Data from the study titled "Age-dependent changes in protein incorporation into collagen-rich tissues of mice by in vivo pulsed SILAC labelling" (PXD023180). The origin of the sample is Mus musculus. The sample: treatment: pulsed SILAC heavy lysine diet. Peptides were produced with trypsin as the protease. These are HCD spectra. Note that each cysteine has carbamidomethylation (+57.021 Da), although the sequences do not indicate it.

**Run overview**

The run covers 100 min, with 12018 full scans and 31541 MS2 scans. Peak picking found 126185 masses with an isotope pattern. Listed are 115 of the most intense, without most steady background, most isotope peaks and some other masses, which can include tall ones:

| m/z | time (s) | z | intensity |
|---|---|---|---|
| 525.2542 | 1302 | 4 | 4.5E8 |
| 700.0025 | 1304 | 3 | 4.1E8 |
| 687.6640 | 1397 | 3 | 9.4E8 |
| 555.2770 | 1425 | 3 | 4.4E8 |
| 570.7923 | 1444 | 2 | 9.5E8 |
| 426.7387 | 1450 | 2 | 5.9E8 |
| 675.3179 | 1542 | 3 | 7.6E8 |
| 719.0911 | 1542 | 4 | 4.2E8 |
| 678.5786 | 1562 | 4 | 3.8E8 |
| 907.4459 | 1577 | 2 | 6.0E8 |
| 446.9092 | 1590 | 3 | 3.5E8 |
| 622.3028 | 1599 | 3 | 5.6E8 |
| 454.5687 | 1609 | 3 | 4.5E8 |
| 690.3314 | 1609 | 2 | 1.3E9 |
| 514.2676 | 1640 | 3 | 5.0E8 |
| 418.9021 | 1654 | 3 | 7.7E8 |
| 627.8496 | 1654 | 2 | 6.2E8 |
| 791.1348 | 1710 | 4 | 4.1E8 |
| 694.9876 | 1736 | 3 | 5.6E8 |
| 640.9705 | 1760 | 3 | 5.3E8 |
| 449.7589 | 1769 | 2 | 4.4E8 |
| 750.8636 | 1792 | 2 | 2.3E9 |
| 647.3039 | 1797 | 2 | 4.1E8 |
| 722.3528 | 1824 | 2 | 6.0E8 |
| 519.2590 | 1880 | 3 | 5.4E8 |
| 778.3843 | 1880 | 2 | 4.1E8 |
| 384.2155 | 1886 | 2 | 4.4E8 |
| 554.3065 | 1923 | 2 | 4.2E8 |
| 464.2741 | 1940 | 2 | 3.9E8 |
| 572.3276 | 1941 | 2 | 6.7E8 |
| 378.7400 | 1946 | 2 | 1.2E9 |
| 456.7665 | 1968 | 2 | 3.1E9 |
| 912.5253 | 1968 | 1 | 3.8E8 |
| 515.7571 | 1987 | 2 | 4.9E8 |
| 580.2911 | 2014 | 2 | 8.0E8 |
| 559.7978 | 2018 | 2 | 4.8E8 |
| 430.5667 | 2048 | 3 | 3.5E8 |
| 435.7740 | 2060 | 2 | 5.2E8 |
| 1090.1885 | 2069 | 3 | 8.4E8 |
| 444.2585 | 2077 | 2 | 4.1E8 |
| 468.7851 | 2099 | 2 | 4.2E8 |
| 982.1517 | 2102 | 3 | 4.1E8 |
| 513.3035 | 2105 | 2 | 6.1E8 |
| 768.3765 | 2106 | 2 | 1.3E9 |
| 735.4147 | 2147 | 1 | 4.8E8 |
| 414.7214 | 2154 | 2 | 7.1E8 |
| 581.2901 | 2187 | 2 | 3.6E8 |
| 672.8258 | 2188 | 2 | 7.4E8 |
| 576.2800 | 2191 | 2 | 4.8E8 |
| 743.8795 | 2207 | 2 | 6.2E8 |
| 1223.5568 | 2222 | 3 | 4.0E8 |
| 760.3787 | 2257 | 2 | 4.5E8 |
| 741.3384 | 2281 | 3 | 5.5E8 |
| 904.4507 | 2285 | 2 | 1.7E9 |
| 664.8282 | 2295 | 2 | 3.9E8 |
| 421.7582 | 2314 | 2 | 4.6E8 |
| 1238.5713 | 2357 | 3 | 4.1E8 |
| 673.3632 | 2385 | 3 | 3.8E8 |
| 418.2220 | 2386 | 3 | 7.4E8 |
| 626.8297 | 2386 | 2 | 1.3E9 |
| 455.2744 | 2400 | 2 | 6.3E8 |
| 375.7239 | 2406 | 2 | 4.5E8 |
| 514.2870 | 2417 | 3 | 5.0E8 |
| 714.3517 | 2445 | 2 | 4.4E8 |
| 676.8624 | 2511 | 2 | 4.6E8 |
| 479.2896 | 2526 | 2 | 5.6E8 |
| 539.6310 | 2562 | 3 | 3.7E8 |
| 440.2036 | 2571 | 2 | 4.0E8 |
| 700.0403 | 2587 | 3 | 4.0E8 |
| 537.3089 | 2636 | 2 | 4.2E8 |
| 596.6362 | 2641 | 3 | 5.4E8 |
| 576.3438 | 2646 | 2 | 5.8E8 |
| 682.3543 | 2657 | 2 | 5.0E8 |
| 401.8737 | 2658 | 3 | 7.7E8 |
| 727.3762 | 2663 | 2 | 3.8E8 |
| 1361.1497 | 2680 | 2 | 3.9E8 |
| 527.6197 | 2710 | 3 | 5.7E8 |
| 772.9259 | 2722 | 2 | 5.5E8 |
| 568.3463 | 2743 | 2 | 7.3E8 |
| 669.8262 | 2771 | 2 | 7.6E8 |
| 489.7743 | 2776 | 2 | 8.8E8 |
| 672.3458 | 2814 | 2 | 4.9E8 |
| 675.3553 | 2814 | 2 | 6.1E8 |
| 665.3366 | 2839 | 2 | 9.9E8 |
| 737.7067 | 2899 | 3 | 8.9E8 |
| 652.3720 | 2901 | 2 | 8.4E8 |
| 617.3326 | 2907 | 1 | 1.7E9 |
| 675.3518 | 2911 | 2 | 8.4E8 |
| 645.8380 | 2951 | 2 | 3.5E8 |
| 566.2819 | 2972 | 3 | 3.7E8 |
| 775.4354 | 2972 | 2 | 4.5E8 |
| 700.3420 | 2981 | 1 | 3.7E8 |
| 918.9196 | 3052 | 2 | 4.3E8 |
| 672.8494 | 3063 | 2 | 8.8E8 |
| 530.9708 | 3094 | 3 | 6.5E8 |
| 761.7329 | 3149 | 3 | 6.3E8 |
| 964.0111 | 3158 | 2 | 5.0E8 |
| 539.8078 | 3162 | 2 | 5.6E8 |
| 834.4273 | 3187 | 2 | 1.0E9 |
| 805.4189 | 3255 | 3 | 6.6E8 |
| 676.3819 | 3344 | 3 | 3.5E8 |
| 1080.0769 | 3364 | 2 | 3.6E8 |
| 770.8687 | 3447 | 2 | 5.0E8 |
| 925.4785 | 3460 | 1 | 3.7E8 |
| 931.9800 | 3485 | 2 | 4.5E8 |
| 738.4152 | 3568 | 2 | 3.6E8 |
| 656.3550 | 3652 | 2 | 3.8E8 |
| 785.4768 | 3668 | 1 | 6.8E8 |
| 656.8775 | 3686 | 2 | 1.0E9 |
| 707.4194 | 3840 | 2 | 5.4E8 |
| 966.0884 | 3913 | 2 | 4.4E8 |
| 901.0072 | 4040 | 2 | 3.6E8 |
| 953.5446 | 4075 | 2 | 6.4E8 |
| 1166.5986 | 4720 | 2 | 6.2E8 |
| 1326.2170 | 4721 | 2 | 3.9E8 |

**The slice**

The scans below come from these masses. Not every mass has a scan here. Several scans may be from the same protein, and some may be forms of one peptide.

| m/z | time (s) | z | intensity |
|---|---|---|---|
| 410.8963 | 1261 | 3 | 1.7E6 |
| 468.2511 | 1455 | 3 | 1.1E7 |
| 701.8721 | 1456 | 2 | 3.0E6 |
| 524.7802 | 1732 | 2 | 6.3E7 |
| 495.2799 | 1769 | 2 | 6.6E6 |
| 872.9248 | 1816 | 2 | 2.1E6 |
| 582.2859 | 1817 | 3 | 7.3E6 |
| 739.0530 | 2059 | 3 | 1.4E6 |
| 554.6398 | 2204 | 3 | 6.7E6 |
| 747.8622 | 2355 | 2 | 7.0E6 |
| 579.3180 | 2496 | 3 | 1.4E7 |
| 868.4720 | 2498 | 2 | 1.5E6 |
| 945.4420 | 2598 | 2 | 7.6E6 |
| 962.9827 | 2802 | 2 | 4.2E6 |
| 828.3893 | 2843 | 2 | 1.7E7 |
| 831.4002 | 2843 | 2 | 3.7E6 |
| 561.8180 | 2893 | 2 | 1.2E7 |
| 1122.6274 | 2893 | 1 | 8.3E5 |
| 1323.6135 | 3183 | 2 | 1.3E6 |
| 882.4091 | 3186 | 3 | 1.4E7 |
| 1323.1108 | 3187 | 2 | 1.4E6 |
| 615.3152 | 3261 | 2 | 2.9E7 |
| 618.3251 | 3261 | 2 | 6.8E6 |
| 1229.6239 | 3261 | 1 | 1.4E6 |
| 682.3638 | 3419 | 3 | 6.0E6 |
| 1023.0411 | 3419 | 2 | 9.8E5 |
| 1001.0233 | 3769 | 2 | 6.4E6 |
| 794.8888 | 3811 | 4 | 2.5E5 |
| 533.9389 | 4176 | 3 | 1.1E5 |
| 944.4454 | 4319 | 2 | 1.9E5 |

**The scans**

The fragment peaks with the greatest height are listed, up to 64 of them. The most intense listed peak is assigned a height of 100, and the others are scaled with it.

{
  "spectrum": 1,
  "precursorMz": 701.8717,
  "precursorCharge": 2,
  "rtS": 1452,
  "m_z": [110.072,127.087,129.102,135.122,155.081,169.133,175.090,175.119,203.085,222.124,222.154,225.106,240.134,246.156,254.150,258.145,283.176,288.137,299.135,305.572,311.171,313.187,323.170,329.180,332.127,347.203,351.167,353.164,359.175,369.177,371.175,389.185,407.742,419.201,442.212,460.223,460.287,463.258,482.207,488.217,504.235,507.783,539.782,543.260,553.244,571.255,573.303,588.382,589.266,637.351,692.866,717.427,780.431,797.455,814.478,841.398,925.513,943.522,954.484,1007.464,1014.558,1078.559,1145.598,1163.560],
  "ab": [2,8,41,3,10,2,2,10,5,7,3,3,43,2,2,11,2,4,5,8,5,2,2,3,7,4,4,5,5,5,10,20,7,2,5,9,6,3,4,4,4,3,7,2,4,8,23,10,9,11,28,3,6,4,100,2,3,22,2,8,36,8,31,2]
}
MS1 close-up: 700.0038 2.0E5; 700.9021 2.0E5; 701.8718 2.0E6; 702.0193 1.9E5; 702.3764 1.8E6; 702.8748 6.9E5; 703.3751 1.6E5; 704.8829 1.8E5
Peptide call: EKMAEPEKLTAR
Probability correct: 0.99
From: Sushi repeat-containing protein SRPX2 (Srpx2, Q8R054)
Peak assignments: 175.119 (y1+) | 246.156 (y2+) | 347.203 (y3+) | 460.287 (y4+) | 588.382 (y5+) | 717.427 (y6+) | 814.478 (y7+) | 407.742 (y7++) | 943.522 (y8+) | 1014.558 (y9+) | 507.783 (y9++) | 1145.598 (y10+) | 573.303 (y10++) | 637.351 (y11++) | 258.145 (b2+) | 389.185 (b3+) | 460.223 (b4+) | 589.266 (b5+) | 797.455 (y7-NH3+) | 925.513 (y8-H2O+) | 463.258 (y8-H2O++) | 240.134 (b2-H2O+) | 371.175 (b3-H2O+) | 442.212 (b4-H2O+) | 571.255 (b5-H2O+) | 692.866 (p-H2O++) | 175.090 (MA-CO internal) | 203.085 (MA internal) | 332.127 (MAE internal)

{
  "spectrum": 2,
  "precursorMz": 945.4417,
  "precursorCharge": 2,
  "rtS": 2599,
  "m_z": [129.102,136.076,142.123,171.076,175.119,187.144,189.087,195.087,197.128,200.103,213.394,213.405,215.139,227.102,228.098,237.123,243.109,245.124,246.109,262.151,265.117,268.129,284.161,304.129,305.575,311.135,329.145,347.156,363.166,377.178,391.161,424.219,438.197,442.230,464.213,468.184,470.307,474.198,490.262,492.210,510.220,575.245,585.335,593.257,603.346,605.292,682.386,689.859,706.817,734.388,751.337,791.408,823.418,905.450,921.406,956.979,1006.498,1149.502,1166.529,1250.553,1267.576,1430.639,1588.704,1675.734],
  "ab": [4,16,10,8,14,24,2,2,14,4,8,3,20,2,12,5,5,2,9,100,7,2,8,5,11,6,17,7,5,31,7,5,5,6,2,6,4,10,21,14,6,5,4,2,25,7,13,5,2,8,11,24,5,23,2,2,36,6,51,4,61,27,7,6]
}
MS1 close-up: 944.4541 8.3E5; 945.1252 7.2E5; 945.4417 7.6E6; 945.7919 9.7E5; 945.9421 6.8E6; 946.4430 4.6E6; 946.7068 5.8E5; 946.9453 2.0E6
Peptide call: ITSGTYTCTNGMLLDSR
Probability correct: 0.99
From: Sushi repeat-containing protein SRPX2 (Srpx2, Q8R054)
Peak assignments: 175.119 (y1+) | 262.151 (y2+) | 377.178 (y3+) | 490.262 (y4+) | 603.346 (y5+) | 734.388 (y6+) | 791.408 (y7+) | 905.450 (y8+) | 1006.498 (y9+) | 1166.529 (y10+) | 1267.576 (y11+) | 1430.639 (y12+) | 1588.704 (y14+) | 1675.734 (y15+) | 215.139 (b2+) | 245.124 (y2-NH3+) | 585.335 (y5-H2O+) | 1149.502 (y10-NH3+) | 1250.553 (y11-NH3+) | 706.817 (y12-H2O++) | 197.128 (b2-H2O+) | 284.161 (b3-H2O+) | 442.230 (b5-H2O+) | 605.292 (b6-H2O+) | 187.144 (a2+) | 171.076 (TS-H2O internal) | 189.087 (TS internal) | 228.098 (TSG-H2O internal) | 237.123 (TY-CO internal) | 246.109 (TSG internal) | 265.117 (TY internal) | 347.156 (TSGT internal) | 136.076 (Y immonium)

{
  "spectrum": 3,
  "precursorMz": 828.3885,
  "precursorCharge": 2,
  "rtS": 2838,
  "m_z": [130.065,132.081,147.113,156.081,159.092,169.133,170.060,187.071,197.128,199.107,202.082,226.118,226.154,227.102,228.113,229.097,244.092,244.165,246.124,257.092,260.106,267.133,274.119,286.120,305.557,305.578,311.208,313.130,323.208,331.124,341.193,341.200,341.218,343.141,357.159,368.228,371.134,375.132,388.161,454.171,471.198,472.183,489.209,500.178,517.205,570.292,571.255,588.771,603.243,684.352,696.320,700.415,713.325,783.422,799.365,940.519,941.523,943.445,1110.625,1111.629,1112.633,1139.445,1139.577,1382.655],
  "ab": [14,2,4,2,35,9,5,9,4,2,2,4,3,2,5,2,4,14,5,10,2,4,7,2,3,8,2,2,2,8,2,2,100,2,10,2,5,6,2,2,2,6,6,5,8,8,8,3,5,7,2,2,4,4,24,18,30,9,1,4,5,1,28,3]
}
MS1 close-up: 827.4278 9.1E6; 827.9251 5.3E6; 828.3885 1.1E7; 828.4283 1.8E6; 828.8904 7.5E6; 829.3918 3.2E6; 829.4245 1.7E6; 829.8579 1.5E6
Peptide call: WSGGEPVCVDIDPPK
Probability correct: 0.99
From: Sushi repeat-containing protein SRPX2 (Srpx2, Q8R054)
Peak assignments: 147.113 (y1+) | 244.165 (y2+) | 341.218 (y3+) | 684.352 (y6+) | 783.422 (y7+) | 943.445 (y8+) | 1139.577 (y10+) | 570.292 (y10++) | 1382.655 (y13+) | 274.119 (b2+) | 388.161 (b4+) | 517.205 (b5+) | 713.325 (b7+) | 226.154 (y2-H2O+) | 323.208 (y3-H2O+) | 313.130 (b3-H2O+) | 246.124 (a2+) | 489.209 (a5+) | 169.133 (PV-CO internal) | 187.071 (GE internal) | 197.128 (PV internal) | 199.107 (EP-CO internal) | 202.082 (SGG internal) | 227.102 (EP internal) | 244.092 (GGE internal) | 260.106 (VC internal) | 331.124 (SGGE internal) | 357.159 (PVC internal) | 375.132 (CVD internal) | 571.255 (PVCVD internal) | 159.092 (W immonium)

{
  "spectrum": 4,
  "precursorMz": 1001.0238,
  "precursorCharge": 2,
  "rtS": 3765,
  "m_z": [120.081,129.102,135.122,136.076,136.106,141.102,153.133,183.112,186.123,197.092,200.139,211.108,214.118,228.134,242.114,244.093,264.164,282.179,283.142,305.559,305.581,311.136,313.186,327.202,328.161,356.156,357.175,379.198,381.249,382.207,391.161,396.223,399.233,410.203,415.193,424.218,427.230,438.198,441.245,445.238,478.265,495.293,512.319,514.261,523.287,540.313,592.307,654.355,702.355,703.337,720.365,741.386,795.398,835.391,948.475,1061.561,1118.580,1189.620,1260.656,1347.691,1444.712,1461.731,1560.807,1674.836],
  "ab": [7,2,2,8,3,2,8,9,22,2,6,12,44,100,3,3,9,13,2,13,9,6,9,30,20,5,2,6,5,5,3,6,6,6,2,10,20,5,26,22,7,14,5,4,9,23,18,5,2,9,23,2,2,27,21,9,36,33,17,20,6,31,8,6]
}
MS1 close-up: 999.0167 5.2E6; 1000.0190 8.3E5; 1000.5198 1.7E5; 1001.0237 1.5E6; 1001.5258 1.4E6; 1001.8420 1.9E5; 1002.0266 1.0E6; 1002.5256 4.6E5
Peptide call: INVNVNSAAGLLDQFYEK[+6.0201]
Probability correct: 0.99
From: Sushi repeat-containing protein SRPX2 (Srpx2, Q8R054)
Peak assignments: 153.133 (y1+) | 282.179 (y2+) | 445.238 (y3+) | 592.307 (y4+) | 720.365 (y5+) | 835.391 (y6+) | 948.475 (y7+) | 1061.561 (y8+) | 1118.580 (y9+) | 1189.620 (y10+) | 1260.656 (y11+) | 1347.691 (y12+) | 1461.731 (y13+) | 1560.807 (y14+) | 1674.836 (y15+) | 228.134 (b2+) | 327.202 (b3+) | 441.245 (b4+) | 540.313 (b5+) | 654.355 (b6+) | 741.386 (b7+) | 135.122 (y1-H2O+) | 136.106 (y1-NH3+) | 264.164 (y2-H2O+) | 427.230 (y3-H2O+) | 702.355 (y5-H2O+) | 703.337 (y5-NH3+) | 1444.712 (y13-NH3+) | 211.108 (b2-NH3+) | 424.218 (b4-NH3+) | 523.287 (b5-NH3+) | 795.398 (b8-NH3+) | 200.139 (a2+) | 512.319 (a5+) | 186.123 (NV-CO internal) | 214.118 (NV internal) | 244.093 (DQ internal) | 283.142 (FY-CO internal) | 311.136 (FY internal) | 313.186 (VNV internal) | 328.161 (NVN internal) | 357.175 (LDQ internal) | 391.161 (DQF internal) | 415.193 (NVNS internal) | 120.081 (F immonium) | 136.076 (Y immonium)

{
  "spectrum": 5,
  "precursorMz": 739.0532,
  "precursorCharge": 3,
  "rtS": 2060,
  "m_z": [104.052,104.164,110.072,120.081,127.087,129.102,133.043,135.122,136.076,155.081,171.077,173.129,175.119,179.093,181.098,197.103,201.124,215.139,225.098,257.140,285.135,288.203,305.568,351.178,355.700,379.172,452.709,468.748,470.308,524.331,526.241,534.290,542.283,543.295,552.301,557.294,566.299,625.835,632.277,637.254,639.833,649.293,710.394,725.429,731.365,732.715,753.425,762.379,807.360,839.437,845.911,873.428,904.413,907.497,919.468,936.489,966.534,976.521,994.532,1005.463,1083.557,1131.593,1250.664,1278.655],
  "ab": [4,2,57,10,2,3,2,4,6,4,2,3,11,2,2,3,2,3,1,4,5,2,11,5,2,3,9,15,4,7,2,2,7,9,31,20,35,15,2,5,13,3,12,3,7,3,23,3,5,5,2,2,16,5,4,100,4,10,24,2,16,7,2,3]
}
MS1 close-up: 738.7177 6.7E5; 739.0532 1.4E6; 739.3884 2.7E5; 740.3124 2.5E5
Peptide call: VTLRGPEPGSHFPEGEHVIR isolated at M+1
Probability correct: 0.99
From: Sushi repeat-containing protein SRPX2 (Srpx2, Q8R054)
Peak assignments: 175.119 (y1+) | 288.203 (y2+) | 524.331 (y4+) | 710.394 (y6+) | 355.700 (y6++) | 839.437 (y7+) | 936.489 (y8+) | 468.748 (y8++) | 1083.557 (y9+) | 542.283 (y9++) | 731.365 (y13++) | 201.124 (b2+) | 470.308 (b4+) | 753.425 (b7+) | 907.497 (b9+) | 994.532 (b10+) | 1131.593 (b11+) | 566.299 (b11++) | 1278.655 (b12+) | 639.833 (b12++) | 845.911 (b16++) | 919.468 (y8-NH3+) | 976.521 (b10-H2O+) | 557.294 (b11-H2O++) | 173.129 (a2+) | 725.429 (a7+) | 966.534 (a10+) | 1250.664 (a12+) | 732.715 (p-H2O+++) | 127.087 (GP-CO internal) | 155.081 (GP internal) | 197.103 (SH-CO internal) | 215.139 (TL internal) | 225.098 (SH internal) | 257.140 (HF-CO internal) | 285.135 (HF internal) | 379.172 (PGSH internal) | 526.241 (PGSHF internal) | 649.293 (PEGEHV internal) | 110.072 (H immonium) | 120.081 (F immonium)

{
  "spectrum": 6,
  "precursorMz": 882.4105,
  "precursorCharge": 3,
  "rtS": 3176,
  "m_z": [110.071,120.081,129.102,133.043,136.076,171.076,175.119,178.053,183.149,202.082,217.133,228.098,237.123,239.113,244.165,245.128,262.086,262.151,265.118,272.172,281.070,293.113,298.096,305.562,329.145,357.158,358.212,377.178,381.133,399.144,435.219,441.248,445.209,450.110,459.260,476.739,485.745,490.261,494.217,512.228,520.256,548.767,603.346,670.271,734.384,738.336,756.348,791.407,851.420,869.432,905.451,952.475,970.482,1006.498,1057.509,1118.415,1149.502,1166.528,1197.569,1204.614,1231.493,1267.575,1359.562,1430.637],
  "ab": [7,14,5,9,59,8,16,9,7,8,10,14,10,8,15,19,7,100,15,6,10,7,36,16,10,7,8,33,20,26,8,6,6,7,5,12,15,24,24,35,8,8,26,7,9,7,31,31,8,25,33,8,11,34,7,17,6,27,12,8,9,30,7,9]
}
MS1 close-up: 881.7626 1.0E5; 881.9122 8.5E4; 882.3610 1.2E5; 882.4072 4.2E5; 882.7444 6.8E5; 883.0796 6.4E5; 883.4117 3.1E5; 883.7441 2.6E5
Against scan 2, the neutral mass is about 755.34 Da heavier. Recurring here: that scan's y5+, y6+, y7+, y8+, y9+, y10+, y11+ and y12+. Shifted by that mass: scan 2's b2+ to 970.482 (b8+ here).
Peptide call: CHTLPFITSGTYTCTNGMLLDSR
Probability correct: 0.99
From: Sushi repeat-containing protein SRPX2 (Srpx2, Q8R054)
Peak assignments: 175.119 (y1+) | 262.151 (y2+) | 377.178 (y3+) | 490.261 (y4+) | 603.346 (y5+) | 734.384 (y6+) | 791.407 (y7+) | 905.451 (y8+) | 1006.498 (y9+) | 1166.528 (y10+) | 1267.575 (y11+) | 1430.637 (y12+) | 298.096 (b2+) | 399.144 (b3+) | 512.228 (b4+) | 756.348 (b6+) | 869.432 (b7+) | 435.219 (b7++) | 970.482 (b8+) | 485.745 (b8++) | 1057.509 (b9+) | 237.123 (y4-NH3++) | 1149.502 (y10-NH3+) | 381.133 (b3-H2O+) | 494.217 (b4-H2O+) | 738.336 (b6-H2O+) | 851.420 (b7-H2O+) | 952.475 (b8-H2O+) | 476.739 (b8-H2O++) | 520.256 (b9-H2O++) | 548.767 (b10-H2O++) | 1197.569 (b11-H2O+) | 133.043 (a1+) | 217.133 (PF-CO internal) | 239.113 (HT internal) | 245.128 (PF internal) | 262.086 (TC internal) | 265.118 (TY internal) | 358.212 (LPF internal) | 459.260 (TLPF internal) | 110.071 (H immonium) | 120.081 (F immonium) | 136.076 (Y immonium)

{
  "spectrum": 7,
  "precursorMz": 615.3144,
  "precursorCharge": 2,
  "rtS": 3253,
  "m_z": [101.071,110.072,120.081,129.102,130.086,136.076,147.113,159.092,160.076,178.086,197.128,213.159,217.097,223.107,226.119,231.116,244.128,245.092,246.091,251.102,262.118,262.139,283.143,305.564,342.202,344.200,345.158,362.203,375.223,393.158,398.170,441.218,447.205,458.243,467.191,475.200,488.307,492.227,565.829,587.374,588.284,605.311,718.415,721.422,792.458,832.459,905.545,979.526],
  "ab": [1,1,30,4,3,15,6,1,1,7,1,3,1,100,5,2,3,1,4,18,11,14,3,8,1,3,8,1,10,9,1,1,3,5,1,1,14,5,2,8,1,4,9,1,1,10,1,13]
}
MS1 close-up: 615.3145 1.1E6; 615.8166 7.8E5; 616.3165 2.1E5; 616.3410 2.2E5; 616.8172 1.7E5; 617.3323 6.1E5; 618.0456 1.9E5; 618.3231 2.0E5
Peptide call: SYFNMVLIDK
Probability correct: 0.99
From: Sushi repeat-containing protein SRPX2 (Srpx2, Q8R054)
Peak assignments: 147.113 (y1+) | 262.139 (y2+) | 375.223 (y3+) | 488.307 (y4+) | 587.374 (y5+) | 718.415 (y6+) | 832.459 (y7+) | 979.526 (y8+) | 251.102 (b2+) | 398.170 (b3+) | 129.102 (y1-H2O+) | 130.086 (y1-NH3+) | 244.128 (y2-H2O+) | 223.107 (a2+) | 213.159 (VL internal) | 231.116 (MV internal) | 246.091 (NM internal) | 262.118 (FN internal) | 342.202 (LID internal) | 344.200 (MVL internal) | 345.158 (NMV internal) | 393.158 (FNM internal) | 458.243 (NMVL internal) | 492.227 (FNMV internal) | 120.081 (F immonium) | 136.076 (Y immonium)

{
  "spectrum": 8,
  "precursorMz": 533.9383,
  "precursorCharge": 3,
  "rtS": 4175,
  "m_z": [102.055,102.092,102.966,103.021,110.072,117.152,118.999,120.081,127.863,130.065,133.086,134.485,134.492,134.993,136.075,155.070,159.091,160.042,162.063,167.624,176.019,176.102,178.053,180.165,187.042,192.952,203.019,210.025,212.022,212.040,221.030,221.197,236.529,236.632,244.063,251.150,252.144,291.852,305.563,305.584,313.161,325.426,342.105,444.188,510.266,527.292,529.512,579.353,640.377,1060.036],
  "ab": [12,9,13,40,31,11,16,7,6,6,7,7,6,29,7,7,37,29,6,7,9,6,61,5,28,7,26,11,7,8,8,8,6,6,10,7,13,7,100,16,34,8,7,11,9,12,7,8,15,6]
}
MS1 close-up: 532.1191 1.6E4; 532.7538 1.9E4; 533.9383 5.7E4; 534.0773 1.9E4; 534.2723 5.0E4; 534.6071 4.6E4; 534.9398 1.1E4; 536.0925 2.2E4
Peptide call: no peptide assigned

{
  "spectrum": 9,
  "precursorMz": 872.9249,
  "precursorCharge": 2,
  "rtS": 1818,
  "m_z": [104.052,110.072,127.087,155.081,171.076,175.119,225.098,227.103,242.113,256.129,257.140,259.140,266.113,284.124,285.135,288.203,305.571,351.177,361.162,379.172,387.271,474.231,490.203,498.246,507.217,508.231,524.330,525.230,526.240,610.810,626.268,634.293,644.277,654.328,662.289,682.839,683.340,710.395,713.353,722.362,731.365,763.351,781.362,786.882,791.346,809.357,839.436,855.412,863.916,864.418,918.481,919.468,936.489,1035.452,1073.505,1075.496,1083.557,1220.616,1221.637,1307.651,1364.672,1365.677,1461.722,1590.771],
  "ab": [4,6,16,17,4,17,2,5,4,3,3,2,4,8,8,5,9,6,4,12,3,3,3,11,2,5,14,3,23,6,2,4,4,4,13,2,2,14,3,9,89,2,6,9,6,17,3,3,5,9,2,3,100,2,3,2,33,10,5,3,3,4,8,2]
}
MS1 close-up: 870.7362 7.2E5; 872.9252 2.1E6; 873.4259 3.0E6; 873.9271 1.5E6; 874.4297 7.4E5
Peptide call: GPEPGSHFPEGEHVIR
Probability correct: 0.99
From: Sushi repeat-containing protein SRPX2 (Srpx2, Q8R054)
Peak assignments: 175.119 (y1+) | 288.203 (y2+) | 387.271 (y3+) | 524.330 (y4+) | 710.395 (y6+) | 839.436 (y7+) | 936.489 (y8+) | 1083.557 (y9+) | 1220.616 (y10+) | 610.810 (y10++) | 1307.651 (y11+) | 654.328 (y11++) | 1364.672 (y12+) | 682.839 (y12++) | 1461.722 (y13+) | 731.365 (y13++) | 1590.771 (y14+) | 155.081 (b2+) | 284.124 (b3+) | 525.230 (b6+) | 662.289 (b7+) | 809.357 (b8+) | 1035.452 (b10+) | 918.481 (y8-H2O+) | 919.468 (y8-NH3+) | 722.362 (y13-H2O++) | 786.882 (y14-H2O++) | 266.113 (b3-H2O+) | 507.217 (b6-H2O+) | 644.277 (b7-H2O+) | 791.346 (b8-H2O+) | 127.087 (a2+) | 256.129 (a3+) | 634.293 (a7+) | 781.362 (a8+) | 863.916 (p-H2O++) | 864.418 (p-NH3++) | 225.098 (SH internal) | 227.103 (PE internal) | 242.113 (PGS internal) | 257.140 (HF-CO internal) | 285.135 (HF internal) | 379.172 (PGSH internal) | 526.240 (PGSHF internal) | 110.072 (H immonium) | 683.340 (y12++ iso1) | 1221.637 (y10+ iso1) | 1365.677 (y12+ iso1)

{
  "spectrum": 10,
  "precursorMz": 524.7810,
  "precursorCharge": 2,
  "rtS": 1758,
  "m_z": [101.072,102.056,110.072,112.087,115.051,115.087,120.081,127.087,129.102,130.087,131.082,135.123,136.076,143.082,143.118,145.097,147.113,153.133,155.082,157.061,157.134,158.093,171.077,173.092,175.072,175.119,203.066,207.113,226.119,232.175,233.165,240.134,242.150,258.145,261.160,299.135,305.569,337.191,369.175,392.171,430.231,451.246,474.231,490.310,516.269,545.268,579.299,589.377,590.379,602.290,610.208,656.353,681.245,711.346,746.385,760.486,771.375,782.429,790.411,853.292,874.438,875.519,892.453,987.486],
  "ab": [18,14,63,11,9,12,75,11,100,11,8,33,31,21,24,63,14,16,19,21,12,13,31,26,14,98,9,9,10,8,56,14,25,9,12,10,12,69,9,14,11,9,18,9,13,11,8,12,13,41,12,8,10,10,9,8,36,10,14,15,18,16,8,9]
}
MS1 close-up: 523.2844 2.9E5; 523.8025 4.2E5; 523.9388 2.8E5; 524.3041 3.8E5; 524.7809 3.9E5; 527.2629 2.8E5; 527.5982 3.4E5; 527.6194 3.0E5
Peptide call: unidentified

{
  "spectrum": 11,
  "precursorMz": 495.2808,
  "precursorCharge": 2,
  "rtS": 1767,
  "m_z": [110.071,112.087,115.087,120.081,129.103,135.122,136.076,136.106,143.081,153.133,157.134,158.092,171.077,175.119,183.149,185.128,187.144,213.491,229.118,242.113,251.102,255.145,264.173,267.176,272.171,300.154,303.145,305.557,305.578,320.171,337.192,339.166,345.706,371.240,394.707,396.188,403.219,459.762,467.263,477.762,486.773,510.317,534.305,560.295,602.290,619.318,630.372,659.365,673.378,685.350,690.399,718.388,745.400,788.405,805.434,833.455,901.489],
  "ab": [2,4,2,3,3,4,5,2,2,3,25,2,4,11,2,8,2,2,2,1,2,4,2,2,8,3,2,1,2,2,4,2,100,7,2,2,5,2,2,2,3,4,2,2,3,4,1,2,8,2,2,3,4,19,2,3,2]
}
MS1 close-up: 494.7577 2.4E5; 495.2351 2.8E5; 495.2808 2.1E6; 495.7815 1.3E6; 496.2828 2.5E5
Peptide call: ALDYRVPR
Probability correct: 0.99
From: Sushi repeat-containing protein SRPX2 (Srpx2, Q8R054)
Peak assignments: 175.119 (y1+) | 272.171 (y2+) | 371.240 (y3+) | 264.173 (y4++) | 690.399 (y5+) | 345.706 (y5++) | 805.434 (y6+) | 403.219 (y6++) | 459.762 (y7++) | 185.128 (b2+) | 300.154 (b3+) | 619.318 (b5+) | 718.388 (b6+) | 158.092 (y1-NH3+) | 255.145 (y2-NH3+) | 510.317 (y4-NH3+) | 673.378 (y5-NH3+) | 337.192 (y5-NH3++) | 788.405 (y6-NH3+) | 394.707 (y6-NH3++) | 901.489 (y7-NH3+) | 602.290 (b5-NH3+) | 157.134 (a2+) | 229.118 (LD internal) | 320.171 (YR internal) | 112.087 (R-NH3 immonium) | 136.076 (Y immonium)

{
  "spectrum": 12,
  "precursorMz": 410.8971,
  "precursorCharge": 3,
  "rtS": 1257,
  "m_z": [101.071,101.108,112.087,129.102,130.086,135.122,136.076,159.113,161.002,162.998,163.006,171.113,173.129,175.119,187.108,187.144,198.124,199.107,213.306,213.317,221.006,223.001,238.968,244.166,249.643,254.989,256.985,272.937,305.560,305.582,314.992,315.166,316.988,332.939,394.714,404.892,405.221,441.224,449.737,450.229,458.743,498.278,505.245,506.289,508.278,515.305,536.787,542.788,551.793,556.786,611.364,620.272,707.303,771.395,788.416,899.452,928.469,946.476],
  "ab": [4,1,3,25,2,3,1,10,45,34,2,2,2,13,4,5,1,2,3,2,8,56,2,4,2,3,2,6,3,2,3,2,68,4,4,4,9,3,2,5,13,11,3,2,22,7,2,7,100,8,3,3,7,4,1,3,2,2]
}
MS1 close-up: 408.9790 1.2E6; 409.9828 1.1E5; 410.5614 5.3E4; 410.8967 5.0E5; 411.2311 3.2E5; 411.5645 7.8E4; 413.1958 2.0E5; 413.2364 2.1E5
Peptide call: KSVQCLPSRR
Probability correct: 0.99
From: Sushi repeat-containing protein SRPX2 (Srpx2, Q8R054)
Peak assignments: 175.119 (y1+) | 515.305 (y4+) | 788.416 (y6+) | 394.714 (y6++) | 458.743 (y7++) | 508.278 (y8++) | 551.793 (y9++) | 498.278 (y4-NH3+) | 249.643 (y4-NH3++) | 611.364 (y5-NH3+) | 771.395 (y6-NH3+) | 899.452 (y7-NH3+) | 449.737 (y7-H2O++) | 450.229 (y7-NH3++) | 542.788 (y9-H2O++) | 198.124 (b2-H2O+) | 199.107 (b2-NH3+) | 101.108 (a1+) | 404.892 (p-H2O+++) | 405.221 (p-NH3+++) | 315.166 (SVQ internal) | 101.071 (Q immonium) | 112.087 (R-NH3 immonium)

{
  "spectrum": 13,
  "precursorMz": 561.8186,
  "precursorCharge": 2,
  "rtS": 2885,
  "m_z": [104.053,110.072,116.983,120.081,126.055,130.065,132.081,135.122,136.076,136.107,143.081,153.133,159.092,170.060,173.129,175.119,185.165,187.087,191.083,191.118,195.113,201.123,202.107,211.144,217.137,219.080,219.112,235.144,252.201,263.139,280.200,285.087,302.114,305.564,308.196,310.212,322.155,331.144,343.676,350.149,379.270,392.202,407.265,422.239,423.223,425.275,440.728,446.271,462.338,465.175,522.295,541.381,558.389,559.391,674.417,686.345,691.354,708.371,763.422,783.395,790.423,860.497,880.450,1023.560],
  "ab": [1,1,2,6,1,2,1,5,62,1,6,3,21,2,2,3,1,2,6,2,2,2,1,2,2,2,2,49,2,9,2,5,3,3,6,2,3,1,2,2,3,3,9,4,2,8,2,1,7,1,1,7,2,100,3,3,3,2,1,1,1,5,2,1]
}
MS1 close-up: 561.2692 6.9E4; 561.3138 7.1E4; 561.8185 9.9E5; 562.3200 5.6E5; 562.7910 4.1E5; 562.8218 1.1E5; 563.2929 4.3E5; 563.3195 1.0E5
Peptide call: VYWDPPLVK[+6.0201]
Probability correct: 0.99
From: Sushi repeat-containing protein SRPX2 (Srpx2, Q8R054)
Peak assignments: 153.133 (y1+) | 252.201 (y2+) | 462.338 (y4+) | 559.391 (y5+) | 280.200 (y5++) | 674.417 (y6+) | 860.497 (y7+) | 1023.560 (y8+) | 263.139 (b2+) | 135.122 (y1-H2O+) | 136.107 (y1-NH3+) | 422.239 (y7-NH3++) | 235.144 (a2+) | 195.113 (PP internal) | 211.144 (PL internal) | 302.114 (WD internal) | 308.196 (PPL internal) | 310.212 (PLV internal) | 322.155 (YW-CO internal) | 350.149 (YW internal) | 407.265 (PPLV internal) | 423.223 (DPPL internal) | 465.175 (YWD internal) | 136.076 (Y immonium) | 159.092 (W immonium)

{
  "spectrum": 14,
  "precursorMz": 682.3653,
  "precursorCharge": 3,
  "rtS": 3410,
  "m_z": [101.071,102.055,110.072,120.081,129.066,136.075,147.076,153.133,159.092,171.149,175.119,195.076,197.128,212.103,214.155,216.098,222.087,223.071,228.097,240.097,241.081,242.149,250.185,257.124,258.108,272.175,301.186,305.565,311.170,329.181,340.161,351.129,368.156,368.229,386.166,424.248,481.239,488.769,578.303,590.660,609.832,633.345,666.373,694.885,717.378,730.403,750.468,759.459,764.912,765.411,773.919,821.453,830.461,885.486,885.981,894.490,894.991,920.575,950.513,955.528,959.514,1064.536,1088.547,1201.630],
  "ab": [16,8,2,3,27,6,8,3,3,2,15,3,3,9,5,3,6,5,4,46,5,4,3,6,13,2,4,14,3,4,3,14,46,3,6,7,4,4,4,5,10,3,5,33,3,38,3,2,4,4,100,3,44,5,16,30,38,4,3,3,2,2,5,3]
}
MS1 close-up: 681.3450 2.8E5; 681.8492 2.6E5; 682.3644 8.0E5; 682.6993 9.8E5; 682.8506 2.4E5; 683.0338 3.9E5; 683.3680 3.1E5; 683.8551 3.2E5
Peptide call: EQQLSAGIIEELRQFQR
Probability correct: 0.99
From: Sushi repeat-containing protein SRPX2 (Srpx2, Q8R054)
Peak assignments: 175.119 (y1+) | 578.303 (y4+) | 424.248 (y6++) | 488.769 (y7++) | 609.832 (y9++) | 666.373 (y10++) | 694.885 (y11++) | 730.403 (y12++) | 773.919 (y13++) | 830.461 (y14++) | 894.490 (y15++) | 258.108 (b2+) | 386.166 (b3+) | 717.378 (y5-NH3+) | 1088.547 (y8-NH3+) | 1201.630 (y9-NH3+) | 764.912 (y13-H2O++) | 765.411 (y13-NH3++) | 821.453 (y14-H2O++) | 885.486 (y15-H2O++) | 885.981 (y15-NH3++) | 240.097 (b2-H2O+) | 241.081 (b2-NH3+) | 368.156 (b3-H2O+) | 481.239 (b4-H2O+) | 102.055 (a1+) | 129.066 (AG internal) | 214.155 (QL-CO internal) | 216.098 (SAG internal) | 242.149 (QL internal) | 257.124 (QQ internal) | 311.170 (QLS-H2O internal) | 329.181 (QLS internal) | 101.071 (Q immonium) | 120.081 (F immonium) | 894.991 (y15++ iso1)

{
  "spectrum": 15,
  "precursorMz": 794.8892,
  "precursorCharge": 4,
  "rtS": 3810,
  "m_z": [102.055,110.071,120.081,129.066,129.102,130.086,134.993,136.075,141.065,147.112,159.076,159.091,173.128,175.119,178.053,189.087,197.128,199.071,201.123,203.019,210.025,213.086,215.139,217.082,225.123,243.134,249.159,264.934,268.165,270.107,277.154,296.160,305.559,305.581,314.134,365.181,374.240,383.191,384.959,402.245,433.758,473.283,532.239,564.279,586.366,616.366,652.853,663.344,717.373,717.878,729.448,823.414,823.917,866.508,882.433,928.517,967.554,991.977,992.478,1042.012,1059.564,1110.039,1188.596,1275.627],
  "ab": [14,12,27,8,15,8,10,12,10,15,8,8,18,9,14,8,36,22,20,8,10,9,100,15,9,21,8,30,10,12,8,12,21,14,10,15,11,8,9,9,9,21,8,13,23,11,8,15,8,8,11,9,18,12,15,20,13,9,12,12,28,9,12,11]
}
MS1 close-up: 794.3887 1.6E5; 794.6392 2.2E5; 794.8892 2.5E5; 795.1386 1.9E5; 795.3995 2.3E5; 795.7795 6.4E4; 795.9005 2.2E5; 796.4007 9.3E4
Peptide call: EIASEPSELHVSYSPDFSTMTHLLENLK isolated at M+2
Probability correct: 0.90
From: Matrilin-4 (Matn4, O89029)
Peak assignments: 147.112 (y1+) | 374.240 (y3+) | 616.366 (y5+) | 729.448 (y6+) | 866.508 (y7+) | 433.758 (y7++) | 967.554 (y8+) | 717.373 (y12++) | 823.414 (y14++) | 991.977 (y17++) | 1110.039 (y19++) | 882.433 (y23+++) | 243.134 (b2+) | 129.102 (y1-H2O+) | 130.086 (y1-NH3+) | 225.123 (b2-H2O+) | 296.160 (b3-H2O+) | 383.191 (b4-H2O+) | 102.055 (a1+) | 215.139 (a2+) | 314.134 (SEP internal) | 564.279 (PSELH internal) | 663.344 (PSELHV internal) | 110.071 (H immonium) | 120.081 (F immonium) | 136.075 (Y immonium) | 717.878 (y12++ iso1) | 823.917 (y14++ iso1) | 992.478 (y17++ iso1)

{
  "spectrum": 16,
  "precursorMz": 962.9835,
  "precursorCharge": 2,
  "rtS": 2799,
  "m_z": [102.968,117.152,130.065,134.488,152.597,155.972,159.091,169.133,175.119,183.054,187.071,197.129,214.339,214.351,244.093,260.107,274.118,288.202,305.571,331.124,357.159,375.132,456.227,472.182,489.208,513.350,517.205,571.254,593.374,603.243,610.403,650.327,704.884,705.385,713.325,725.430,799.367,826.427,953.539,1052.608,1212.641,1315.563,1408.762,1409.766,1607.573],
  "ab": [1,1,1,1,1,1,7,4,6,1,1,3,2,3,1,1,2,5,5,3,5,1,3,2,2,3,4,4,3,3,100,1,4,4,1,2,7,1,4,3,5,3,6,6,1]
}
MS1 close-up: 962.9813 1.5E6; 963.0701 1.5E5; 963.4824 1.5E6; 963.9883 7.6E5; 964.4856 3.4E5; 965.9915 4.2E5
Against scan 3, this peptide measures about 269.19 Da heavier. Recurring here: scan 3's b2+, b5+ and b7+. Shifted by that mass: that scan's y2+ to 513.350 (y4+ here), y3+ to 610.403 (y5+ here), y6+ to 953.539 (y8+ here), y7+ to 1052.608 (y9+ here), y8+ to 1212.641 (y10+ here).
Peptide call: WSGGEPVCVDIDPPKIR
Probability correct: 0.99
From: Sushi repeat-containing protein SRPX2 (Srpx2, Q8R054)
Peak assignments: 175.119 (y1+) | 288.202 (y2+) | 513.350 (y4+) | 610.403 (y5+) | 725.430 (y6+) | 953.539 (y8+) | 1052.608 (y9+) | 1212.641 (y10+) | 1408.762 (y12+) | 704.884 (y12++) | 826.427 (y15++) | 274.118 (b2+) | 517.205 (b5+) | 713.325 (b7+) | 1315.563 (b12+) | 593.374 (y5-NH3+) | 489.208 (a5+) | 169.133 (PV-CO internal) | 187.071 (GE internal) | 197.129 (PV internal) | 244.093 (GGE internal) | 260.107 (VC internal) | 331.124 (SGGE internal) | 357.159 (PVC internal) | 375.132 (CVD internal) | 456.227 (PVCV internal) | 571.254 (PVCVD internal) | 159.091 (W immonium) | 705.385 (y12++ iso1) | 1409.766 (y12+ iso1)

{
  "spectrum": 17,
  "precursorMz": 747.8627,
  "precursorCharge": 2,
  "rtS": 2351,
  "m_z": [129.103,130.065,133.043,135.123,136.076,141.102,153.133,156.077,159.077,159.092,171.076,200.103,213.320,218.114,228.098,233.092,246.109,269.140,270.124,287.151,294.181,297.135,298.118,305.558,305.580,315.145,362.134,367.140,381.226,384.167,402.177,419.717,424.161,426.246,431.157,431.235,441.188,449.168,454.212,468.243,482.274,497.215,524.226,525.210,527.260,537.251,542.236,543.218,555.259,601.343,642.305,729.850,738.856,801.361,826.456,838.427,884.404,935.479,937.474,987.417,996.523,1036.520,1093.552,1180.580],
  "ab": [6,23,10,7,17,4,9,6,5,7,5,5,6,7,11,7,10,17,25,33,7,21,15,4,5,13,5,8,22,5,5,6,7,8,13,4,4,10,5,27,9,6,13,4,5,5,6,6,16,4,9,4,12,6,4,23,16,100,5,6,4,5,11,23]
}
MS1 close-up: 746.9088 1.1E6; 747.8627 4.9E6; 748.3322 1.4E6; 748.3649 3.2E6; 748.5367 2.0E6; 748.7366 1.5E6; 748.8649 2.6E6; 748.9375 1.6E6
Peptide call: QWSGTPPVCTPMK[+6.0201]
Probability correct: 0.99
From: Sushi repeat-containing protein SRPX2 (Srpx2, Q8R054)
Peak assignments: 153.133 (y1+) | 381.226 (y3+) | 482.274 (y4+) | 642.305 (y5+) | 838.427 (y7+) | 419.717 (y7++) | 935.479 (y8+) | 468.243 (y8++) | 1036.520 (y9+) | 1093.552 (y10+) | 1180.580 (y11+) | 315.145 (b2+) | 402.177 (b3+) | 135.123 (y1-H2O+) | 297.135 (b2-H2O+) | 298.118 (b2-NH3+) | 384.167 (b3-H2O+) | 441.188 (b4-H2O+) | 542.236 (b5-H2O+) | 543.218 (b5-NH3+) | 287.151 (a2+) | 738.856 (p-H2O++) | 159.077 (GT internal) | 228.098 (SGT-H2O internal) | 246.109 (SGT internal) | 294.181 (PPV internal) | 454.212 (PPVC internal) | 555.259 (PPVCT internal) | 133.043 (C(cam) immonium) | 159.092 (W immonium)

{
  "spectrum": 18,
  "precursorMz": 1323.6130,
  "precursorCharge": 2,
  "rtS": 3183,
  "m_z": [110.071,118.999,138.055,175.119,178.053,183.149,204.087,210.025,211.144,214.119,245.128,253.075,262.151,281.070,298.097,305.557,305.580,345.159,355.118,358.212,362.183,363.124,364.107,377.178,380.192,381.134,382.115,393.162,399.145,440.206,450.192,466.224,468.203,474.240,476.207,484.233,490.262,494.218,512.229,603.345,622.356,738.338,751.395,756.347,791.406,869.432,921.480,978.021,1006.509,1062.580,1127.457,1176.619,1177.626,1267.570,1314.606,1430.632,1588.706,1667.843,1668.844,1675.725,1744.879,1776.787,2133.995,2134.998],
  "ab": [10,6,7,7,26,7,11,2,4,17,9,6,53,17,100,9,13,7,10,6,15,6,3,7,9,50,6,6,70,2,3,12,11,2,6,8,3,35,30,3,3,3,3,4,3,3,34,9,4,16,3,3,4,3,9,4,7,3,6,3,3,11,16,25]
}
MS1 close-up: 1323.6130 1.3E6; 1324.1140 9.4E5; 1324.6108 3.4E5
Peptide call: CHTLPFITSGTYTCTNGMLLDSR isolated at M+1
Probability correct: 0.99
From: Sushi repeat-containing protein SRPX2 (Srpx2, Q8R054)
Peak assignments: 175.119 (y1+) | 262.151 (y2+) | 377.178 (y3+) | 490.262 (y4+) | 603.345 (y5+) | 791.406 (y7+) | 1267.570 (y11+) | 1430.632 (y12+) | 1588.706 (y14+) | 1675.725 (y15+) | 1776.787 (y16+) | 2133.995 (y19+) | 298.097 (b2+) | 399.145 (b3+) | 512.229 (b4+) | 756.347 (b6+) | 869.432 (b7+) | 381.134 (b3-H2O+) | 494.218 (b4-H2O+) | 738.338 (b6-H2O+) | 484.233 (a4+) | 1314.606 (p-NH3++) | 183.149 (LP-CO internal) | 211.144 (LP internal) | 245.128 (PF internal) | 358.212 (LPF internal) | 110.071 (H immonium) | 2134.998 (y19+ iso1)

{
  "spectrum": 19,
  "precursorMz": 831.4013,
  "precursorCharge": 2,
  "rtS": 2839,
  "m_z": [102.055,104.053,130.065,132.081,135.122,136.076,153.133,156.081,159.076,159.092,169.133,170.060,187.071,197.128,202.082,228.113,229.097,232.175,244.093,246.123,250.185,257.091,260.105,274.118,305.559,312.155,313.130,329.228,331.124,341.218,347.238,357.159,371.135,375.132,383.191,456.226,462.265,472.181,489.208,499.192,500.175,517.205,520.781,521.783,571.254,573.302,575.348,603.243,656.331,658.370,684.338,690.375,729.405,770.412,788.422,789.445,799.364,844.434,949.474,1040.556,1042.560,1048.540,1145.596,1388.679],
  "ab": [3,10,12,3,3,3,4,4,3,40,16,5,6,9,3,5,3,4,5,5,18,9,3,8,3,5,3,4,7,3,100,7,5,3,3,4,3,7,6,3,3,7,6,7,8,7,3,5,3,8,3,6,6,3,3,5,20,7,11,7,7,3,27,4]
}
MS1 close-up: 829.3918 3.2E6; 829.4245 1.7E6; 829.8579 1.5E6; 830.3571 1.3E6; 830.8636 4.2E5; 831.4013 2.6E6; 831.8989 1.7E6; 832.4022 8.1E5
Against scan 3, the neutral mass is about 6.03 Da heavier. Recurring here: scan 3's b2+ and b5+. Shifted by that mass: that scan's y1+ to 153.133, y2+ to 250.185, y3+ to 347.238, y6+ to 690.375, y7+ to 789.445.
Peptide call: WSGGEPVCVDIDPPK[+6.0201]
Probability correct: 0.99
From: Sushi repeat-containing protein SRPX2 (Srpx2, Q8R054)
Peak assignments: 153.133 (y1+) | 250.185 (y2+) | 347.238 (y3+) | 462.265 (y4+) | 575.348 (y5+) | 690.375 (y6+) | 789.445 (y7+) | 949.474 (y8+) | 1048.540 (y9+) | 1145.596 (y10+) | 573.302 (y10++) | 1388.679 (y13+) | 274.118 (b2+) | 517.205 (b5+) | 135.122 (y1-H2O+) | 232.175 (y2-H2O+) | 329.228 (y3-H2O+) | 313.130 (b3-H2O+) | 499.192 (b5-H2O+) | 246.123 (a2+) | 489.208 (a5+) | 159.076 (GE-CO internal) | 169.133 (PV-CO internal) | 187.071 (GE internal) | 197.128 (PV internal) | 202.082 (SGG internal) | 244.093 (GGE internal) | 260.105 (VC internal) | 331.124 (SGGE internal) | 357.159 (PVC internal) | 375.132 (CVD internal) | 383.191 (GEPV internal) | 456.226 (PVCV internal) | 571.254 (PVCVD internal) | 684.338 (PVCVDI internal) | 102.055 (E immonium) | 159.092 (W immonium)

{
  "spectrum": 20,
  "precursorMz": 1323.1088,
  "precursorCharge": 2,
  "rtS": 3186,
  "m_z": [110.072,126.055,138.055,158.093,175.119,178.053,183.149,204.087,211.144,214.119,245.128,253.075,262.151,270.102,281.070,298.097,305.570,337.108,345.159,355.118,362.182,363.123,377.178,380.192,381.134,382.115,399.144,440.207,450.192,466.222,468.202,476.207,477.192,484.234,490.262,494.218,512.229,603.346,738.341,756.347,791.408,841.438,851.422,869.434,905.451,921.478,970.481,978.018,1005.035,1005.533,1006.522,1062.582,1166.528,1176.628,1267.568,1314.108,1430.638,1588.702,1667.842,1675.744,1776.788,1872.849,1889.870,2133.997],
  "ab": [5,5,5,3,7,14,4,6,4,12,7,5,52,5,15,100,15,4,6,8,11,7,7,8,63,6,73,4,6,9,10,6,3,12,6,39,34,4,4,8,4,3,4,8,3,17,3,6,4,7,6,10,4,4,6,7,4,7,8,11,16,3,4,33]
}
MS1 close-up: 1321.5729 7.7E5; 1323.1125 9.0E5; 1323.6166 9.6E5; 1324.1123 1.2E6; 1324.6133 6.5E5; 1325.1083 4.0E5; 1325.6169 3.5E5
The same neutral mass as scan 6, at another charge and at about the same time. Recurring here: scan 6's y3+, y4+, y5+, y7+, y8+, y10+, y11+ and y12+.
Peptide call: CHTLPFITSGTYTCTNGMLLDSR
Probability correct: 0.99
From: Sushi repeat-containing protein SRPX2 (Srpx2, Q8R054)
Peak assignments: 175.119 (y1+) | 262.151 (y2+) | 377.178 (y3+) | 490.262 (y4+) | 603.346 (y5+) | 791.408 (y7+) | 905.451 (y8+) | 1166.528 (y10+) | 1267.568 (y11+) | 1430.638 (y12+) | 1588.702 (y14+) | 1675.744 (y15+) | 1776.788 (y16+) | 1889.870 (y17+) | 2133.997 (y19+) | 298.097 (b2+) | 399.144 (b3+) | 512.229 (b4+) | 756.347 (b6+) | 869.434 (b7+) | 970.481 (b8+) | 158.093 (y1-NH3+) | 1872.849 (y17-NH3+) | 381.134 (b3-H2O+) | 494.218 (b4-H2O+) | 738.341 (b6-H2O+) | 851.422 (b7-H2O+) | 270.102 (a2+) | 484.234 (a4+) | 841.438 (a7+) | 1314.108 (p-H2O++) | 183.149 (LP-CO internal) | 211.144 (LP internal) | 245.128 (PF internal) | 110.072 (H immonium)

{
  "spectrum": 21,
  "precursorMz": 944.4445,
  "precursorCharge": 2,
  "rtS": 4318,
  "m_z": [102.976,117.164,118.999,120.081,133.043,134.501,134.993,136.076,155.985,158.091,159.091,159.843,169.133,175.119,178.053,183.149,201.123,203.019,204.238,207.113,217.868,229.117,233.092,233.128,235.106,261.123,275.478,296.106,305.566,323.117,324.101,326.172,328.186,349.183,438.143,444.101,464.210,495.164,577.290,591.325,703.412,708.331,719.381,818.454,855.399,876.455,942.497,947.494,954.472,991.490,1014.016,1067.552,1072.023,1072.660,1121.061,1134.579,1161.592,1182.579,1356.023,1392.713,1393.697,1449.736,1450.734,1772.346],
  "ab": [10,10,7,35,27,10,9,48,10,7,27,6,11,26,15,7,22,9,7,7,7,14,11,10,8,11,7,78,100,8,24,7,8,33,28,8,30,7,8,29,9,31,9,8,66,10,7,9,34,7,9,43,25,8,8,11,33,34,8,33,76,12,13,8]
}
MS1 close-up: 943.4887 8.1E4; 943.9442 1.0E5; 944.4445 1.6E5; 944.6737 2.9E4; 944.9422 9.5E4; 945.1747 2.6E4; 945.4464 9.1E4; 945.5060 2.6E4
Peptide call: CYNGPLDLVFMIDSSR isolated at M+1
Probability correct: 0.99
From: Matrilin-4 (Matn4, O89029)
Peak assignments: 175.119 (y1+) | 349.183 (y3+) | 464.210 (y4+) | 577.290 (y5+) | 708.331 (y6+) | 855.399 (y7+) | 954.472 (y8+) | 1067.552 (y9+) | 1182.579 (y10+) | 1392.713 (y12+) | 1449.736 (y13+) | 324.101 (b2+) | 438.143 (b3+) | 495.164 (b4+) | 158.091 (y1-NH3+) | 133.043 (a1+) | 296.106 (a2+) | 201.123 (LD-CO internal) | 229.117 (LD internal) | 326.172 (PLD internal) | 328.186 (DLV internal) | 120.081 (F immonium) | 136.076 (Y immonium) | 1393.697 (y12+ iso1) | 1450.734 (y13+ iso1)

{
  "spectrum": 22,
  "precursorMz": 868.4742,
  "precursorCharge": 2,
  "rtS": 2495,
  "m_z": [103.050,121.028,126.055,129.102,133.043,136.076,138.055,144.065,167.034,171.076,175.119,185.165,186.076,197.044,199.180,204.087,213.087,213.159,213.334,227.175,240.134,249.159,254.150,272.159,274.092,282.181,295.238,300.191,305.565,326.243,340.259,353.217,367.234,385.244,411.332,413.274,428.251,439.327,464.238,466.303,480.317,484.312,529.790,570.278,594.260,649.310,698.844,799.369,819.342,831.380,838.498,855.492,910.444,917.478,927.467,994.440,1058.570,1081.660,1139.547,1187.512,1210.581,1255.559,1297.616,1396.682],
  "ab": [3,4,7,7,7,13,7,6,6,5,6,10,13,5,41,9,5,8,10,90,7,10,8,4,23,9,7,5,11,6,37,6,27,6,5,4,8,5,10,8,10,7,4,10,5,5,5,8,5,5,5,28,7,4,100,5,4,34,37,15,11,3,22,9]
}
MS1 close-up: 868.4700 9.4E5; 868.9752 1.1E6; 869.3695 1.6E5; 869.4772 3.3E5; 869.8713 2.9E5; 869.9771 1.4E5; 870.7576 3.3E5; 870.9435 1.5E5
Peptide call: LLIVSAPDPSNRYYK
Probability correct: 0.90
From: Sushi repeat-containing protein SRPX2 (Srpx2, Q8R054)
Peak assignments: 927.467 (y7+) | 464.238 (y7++) | 1139.547 (y9+) | 570.278 (y9++) | 1210.581 (y10+) | 1297.616 (y11+) | 649.310 (y11++) | 1396.682 (y12+) | 698.844 (y12++) | 227.175 (b2+) | 340.259 (b3+) | 439.327 (b4+) | 129.102 (y1-H2O+) | 910.444 (y7-NH3+) | 199.180 (a2+) | 411.332 (a4+) | 185.165 (IV-CO internal) | 213.087 (PD internal) | 213.159 (IV internal) | 282.181 (IVS-H2O internal) | 300.191 (IVS internal) | 326.243 (LIV internal) | 413.274 (LIVS internal) | 136.076 (Y immonium)

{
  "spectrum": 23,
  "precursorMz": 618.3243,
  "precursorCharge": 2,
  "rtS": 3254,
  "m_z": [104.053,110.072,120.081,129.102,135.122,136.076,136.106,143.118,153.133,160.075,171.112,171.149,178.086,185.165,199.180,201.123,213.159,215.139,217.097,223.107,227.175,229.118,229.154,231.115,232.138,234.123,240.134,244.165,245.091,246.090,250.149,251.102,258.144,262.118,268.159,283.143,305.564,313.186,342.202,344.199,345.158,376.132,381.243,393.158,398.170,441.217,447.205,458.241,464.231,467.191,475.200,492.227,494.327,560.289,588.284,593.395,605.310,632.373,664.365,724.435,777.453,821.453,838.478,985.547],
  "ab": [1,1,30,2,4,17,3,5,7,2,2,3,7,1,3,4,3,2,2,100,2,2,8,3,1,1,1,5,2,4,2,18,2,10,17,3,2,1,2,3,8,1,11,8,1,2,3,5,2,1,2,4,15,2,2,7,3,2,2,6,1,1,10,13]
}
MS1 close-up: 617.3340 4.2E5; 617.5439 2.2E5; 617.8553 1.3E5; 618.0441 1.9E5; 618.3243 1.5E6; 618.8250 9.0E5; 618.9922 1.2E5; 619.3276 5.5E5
Against scan 7, this peptide measures about 6.02 Da heavier. Shared peaks include that scan's b2+ and b3+. Shifted by that mass: scan 7's y1+ to 153.133, y2+ to 268.159, y3+ to 381.243, y4+ to 494.327, y5+ to 593.395.
Peptide call: SYFNMVLIDK[+6.0201]
Probability correct: 0.99
From: Sushi repeat-containing protein SRPX2 (Srpx2, Q8R054)
Peak assignments: 153.133 (y1+) | 268.159 (y2+) | 381.243 (y3+) | 494.327 (y4+) | 593.395 (y5+) | 724.435 (y6+) | 838.478 (y7+) | 985.547 (y8+) | 251.102 (b2+) | 398.170 (b3+) | 135.122 (y1-H2O+) | 136.106 (y1-NH3+) | 250.149 (y2-H2O+) | 821.453 (y7-NH3+) | 223.107 (a2+) | 185.165 (VL-CO internal) | 199.180 (LI-CO internal) | 201.123 (ID-CO internal) | 213.159 (VL internal) | 227.175 (LI internal) | 229.118 (ID internal) | 231.115 (MV internal) | 234.123 (FN-CO internal) | 246.090 (NM internal) | 262.118 (FN internal) | 342.202 (LID internal) | 344.199 (MVL internal) | 345.158 (NMV internal) | 393.158 (FNM internal) | 458.241 (NMVL internal) | 492.227 (FNMV internal) | 104.053 (M immonium) | 120.081 (F immonium) | 136.076 (Y immonium)

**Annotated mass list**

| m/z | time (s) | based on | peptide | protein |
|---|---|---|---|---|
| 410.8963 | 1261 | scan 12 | KSVQCLPSRR | Srpx2 |
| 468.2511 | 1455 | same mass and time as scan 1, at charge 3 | EKMAEPEKLTAR | Srpx2 |
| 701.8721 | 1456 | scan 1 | EKMAEPEKLTAR | Srpx2 |
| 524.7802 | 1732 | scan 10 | unassigned | - |
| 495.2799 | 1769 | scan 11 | ALDYRVPR | Srpx2 |
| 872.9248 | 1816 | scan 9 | GPEPGSHFPEGEHVIR | Srpx2 |
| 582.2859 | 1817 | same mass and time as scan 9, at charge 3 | GPEPGSHFPEGEHVIR | Srpx2 |
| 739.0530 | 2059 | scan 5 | VTLRGPEPGSHFPEGEHVIR isolated at M+1 | Srpx2 |
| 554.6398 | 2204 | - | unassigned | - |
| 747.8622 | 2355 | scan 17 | QWSGTPPVCTPMK[+6.0201] | Srpx2 |
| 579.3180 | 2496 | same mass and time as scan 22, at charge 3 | LLIVSAPDPSNRYYK | Srpx2 |
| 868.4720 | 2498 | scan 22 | LLIVSAPDPSNRYYK | Srpx2 |
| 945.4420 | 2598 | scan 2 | ITSGTYTCTNGMLLDSR | Srpx2 |
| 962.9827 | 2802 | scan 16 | WSGGEPVCVDIDPPKIR | Srpx2 |
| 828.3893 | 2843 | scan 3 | WSGGEPVCVDIDPPK | Srpx2 |
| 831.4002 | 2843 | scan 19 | WSGGEPVCVDIDPPK[+6.0201] | Srpx2 |
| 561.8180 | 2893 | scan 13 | VYWDPPLVK[+6.0201] | Srpx2 |
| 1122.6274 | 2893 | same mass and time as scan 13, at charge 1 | VYWDPPLVK[+6.0201] | Srpx2 |
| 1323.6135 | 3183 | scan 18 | CHTLPFITSGTYTCTNGMLLDSR isolated at M+1 | Srpx2 |
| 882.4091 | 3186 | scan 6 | CHTLPFITSGTYTCTNGMLLDSR | Srpx2 |
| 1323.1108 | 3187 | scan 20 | CHTLPFITSGTYTCTNGMLLDSR | Srpx2 |
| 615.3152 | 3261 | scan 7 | SYFNMVLIDK | Srpx2 |
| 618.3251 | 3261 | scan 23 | SYFNMVLIDK[+6.0201] | Srpx2 |
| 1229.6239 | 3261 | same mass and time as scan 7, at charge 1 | SYFNMVLIDK | Srpx2 |
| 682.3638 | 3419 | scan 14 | EQQLSAGIIEELRQFQR | Srpx2 |
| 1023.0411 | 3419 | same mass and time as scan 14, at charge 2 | EQQLSAGIIEELRQFQR | Srpx2 |
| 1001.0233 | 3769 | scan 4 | INVNVNSAAGLLDQFYEK[+6.0201] | Srpx2 |
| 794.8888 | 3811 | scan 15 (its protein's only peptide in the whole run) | EIASEPSELHVSYSPDFSTMTHLLENLK isolated at M+2 | Matn4 (rests on one peptide) |
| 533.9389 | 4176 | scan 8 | unassigned | - |
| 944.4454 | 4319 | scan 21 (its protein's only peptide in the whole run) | CYNGPLDLVFMIDSSR isolated at M+1 | Matn4 (rests on one peptide) |

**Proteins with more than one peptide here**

- Scans 1, 2, 3, 4, 5, 6, 7, 9, 11, 12, 13, 14, 16, 17, 18, 19, 20, 22 and 23: 15 peptides of Sushi repeat-containing protein SRPX2 (Srpx2, Q8R054). These scans cover residues 53-60, 104-113, 125-147, 172-188, 194-214, 224-243, 314-344, 347-361, 397-413 and 417-426 of its 468 residues.
- Scans 15 and 21: 2 peptides of Matrilin-4 (Matn4, O89029). These scans cover residues 30-45 and 537-564 of its 624 residues.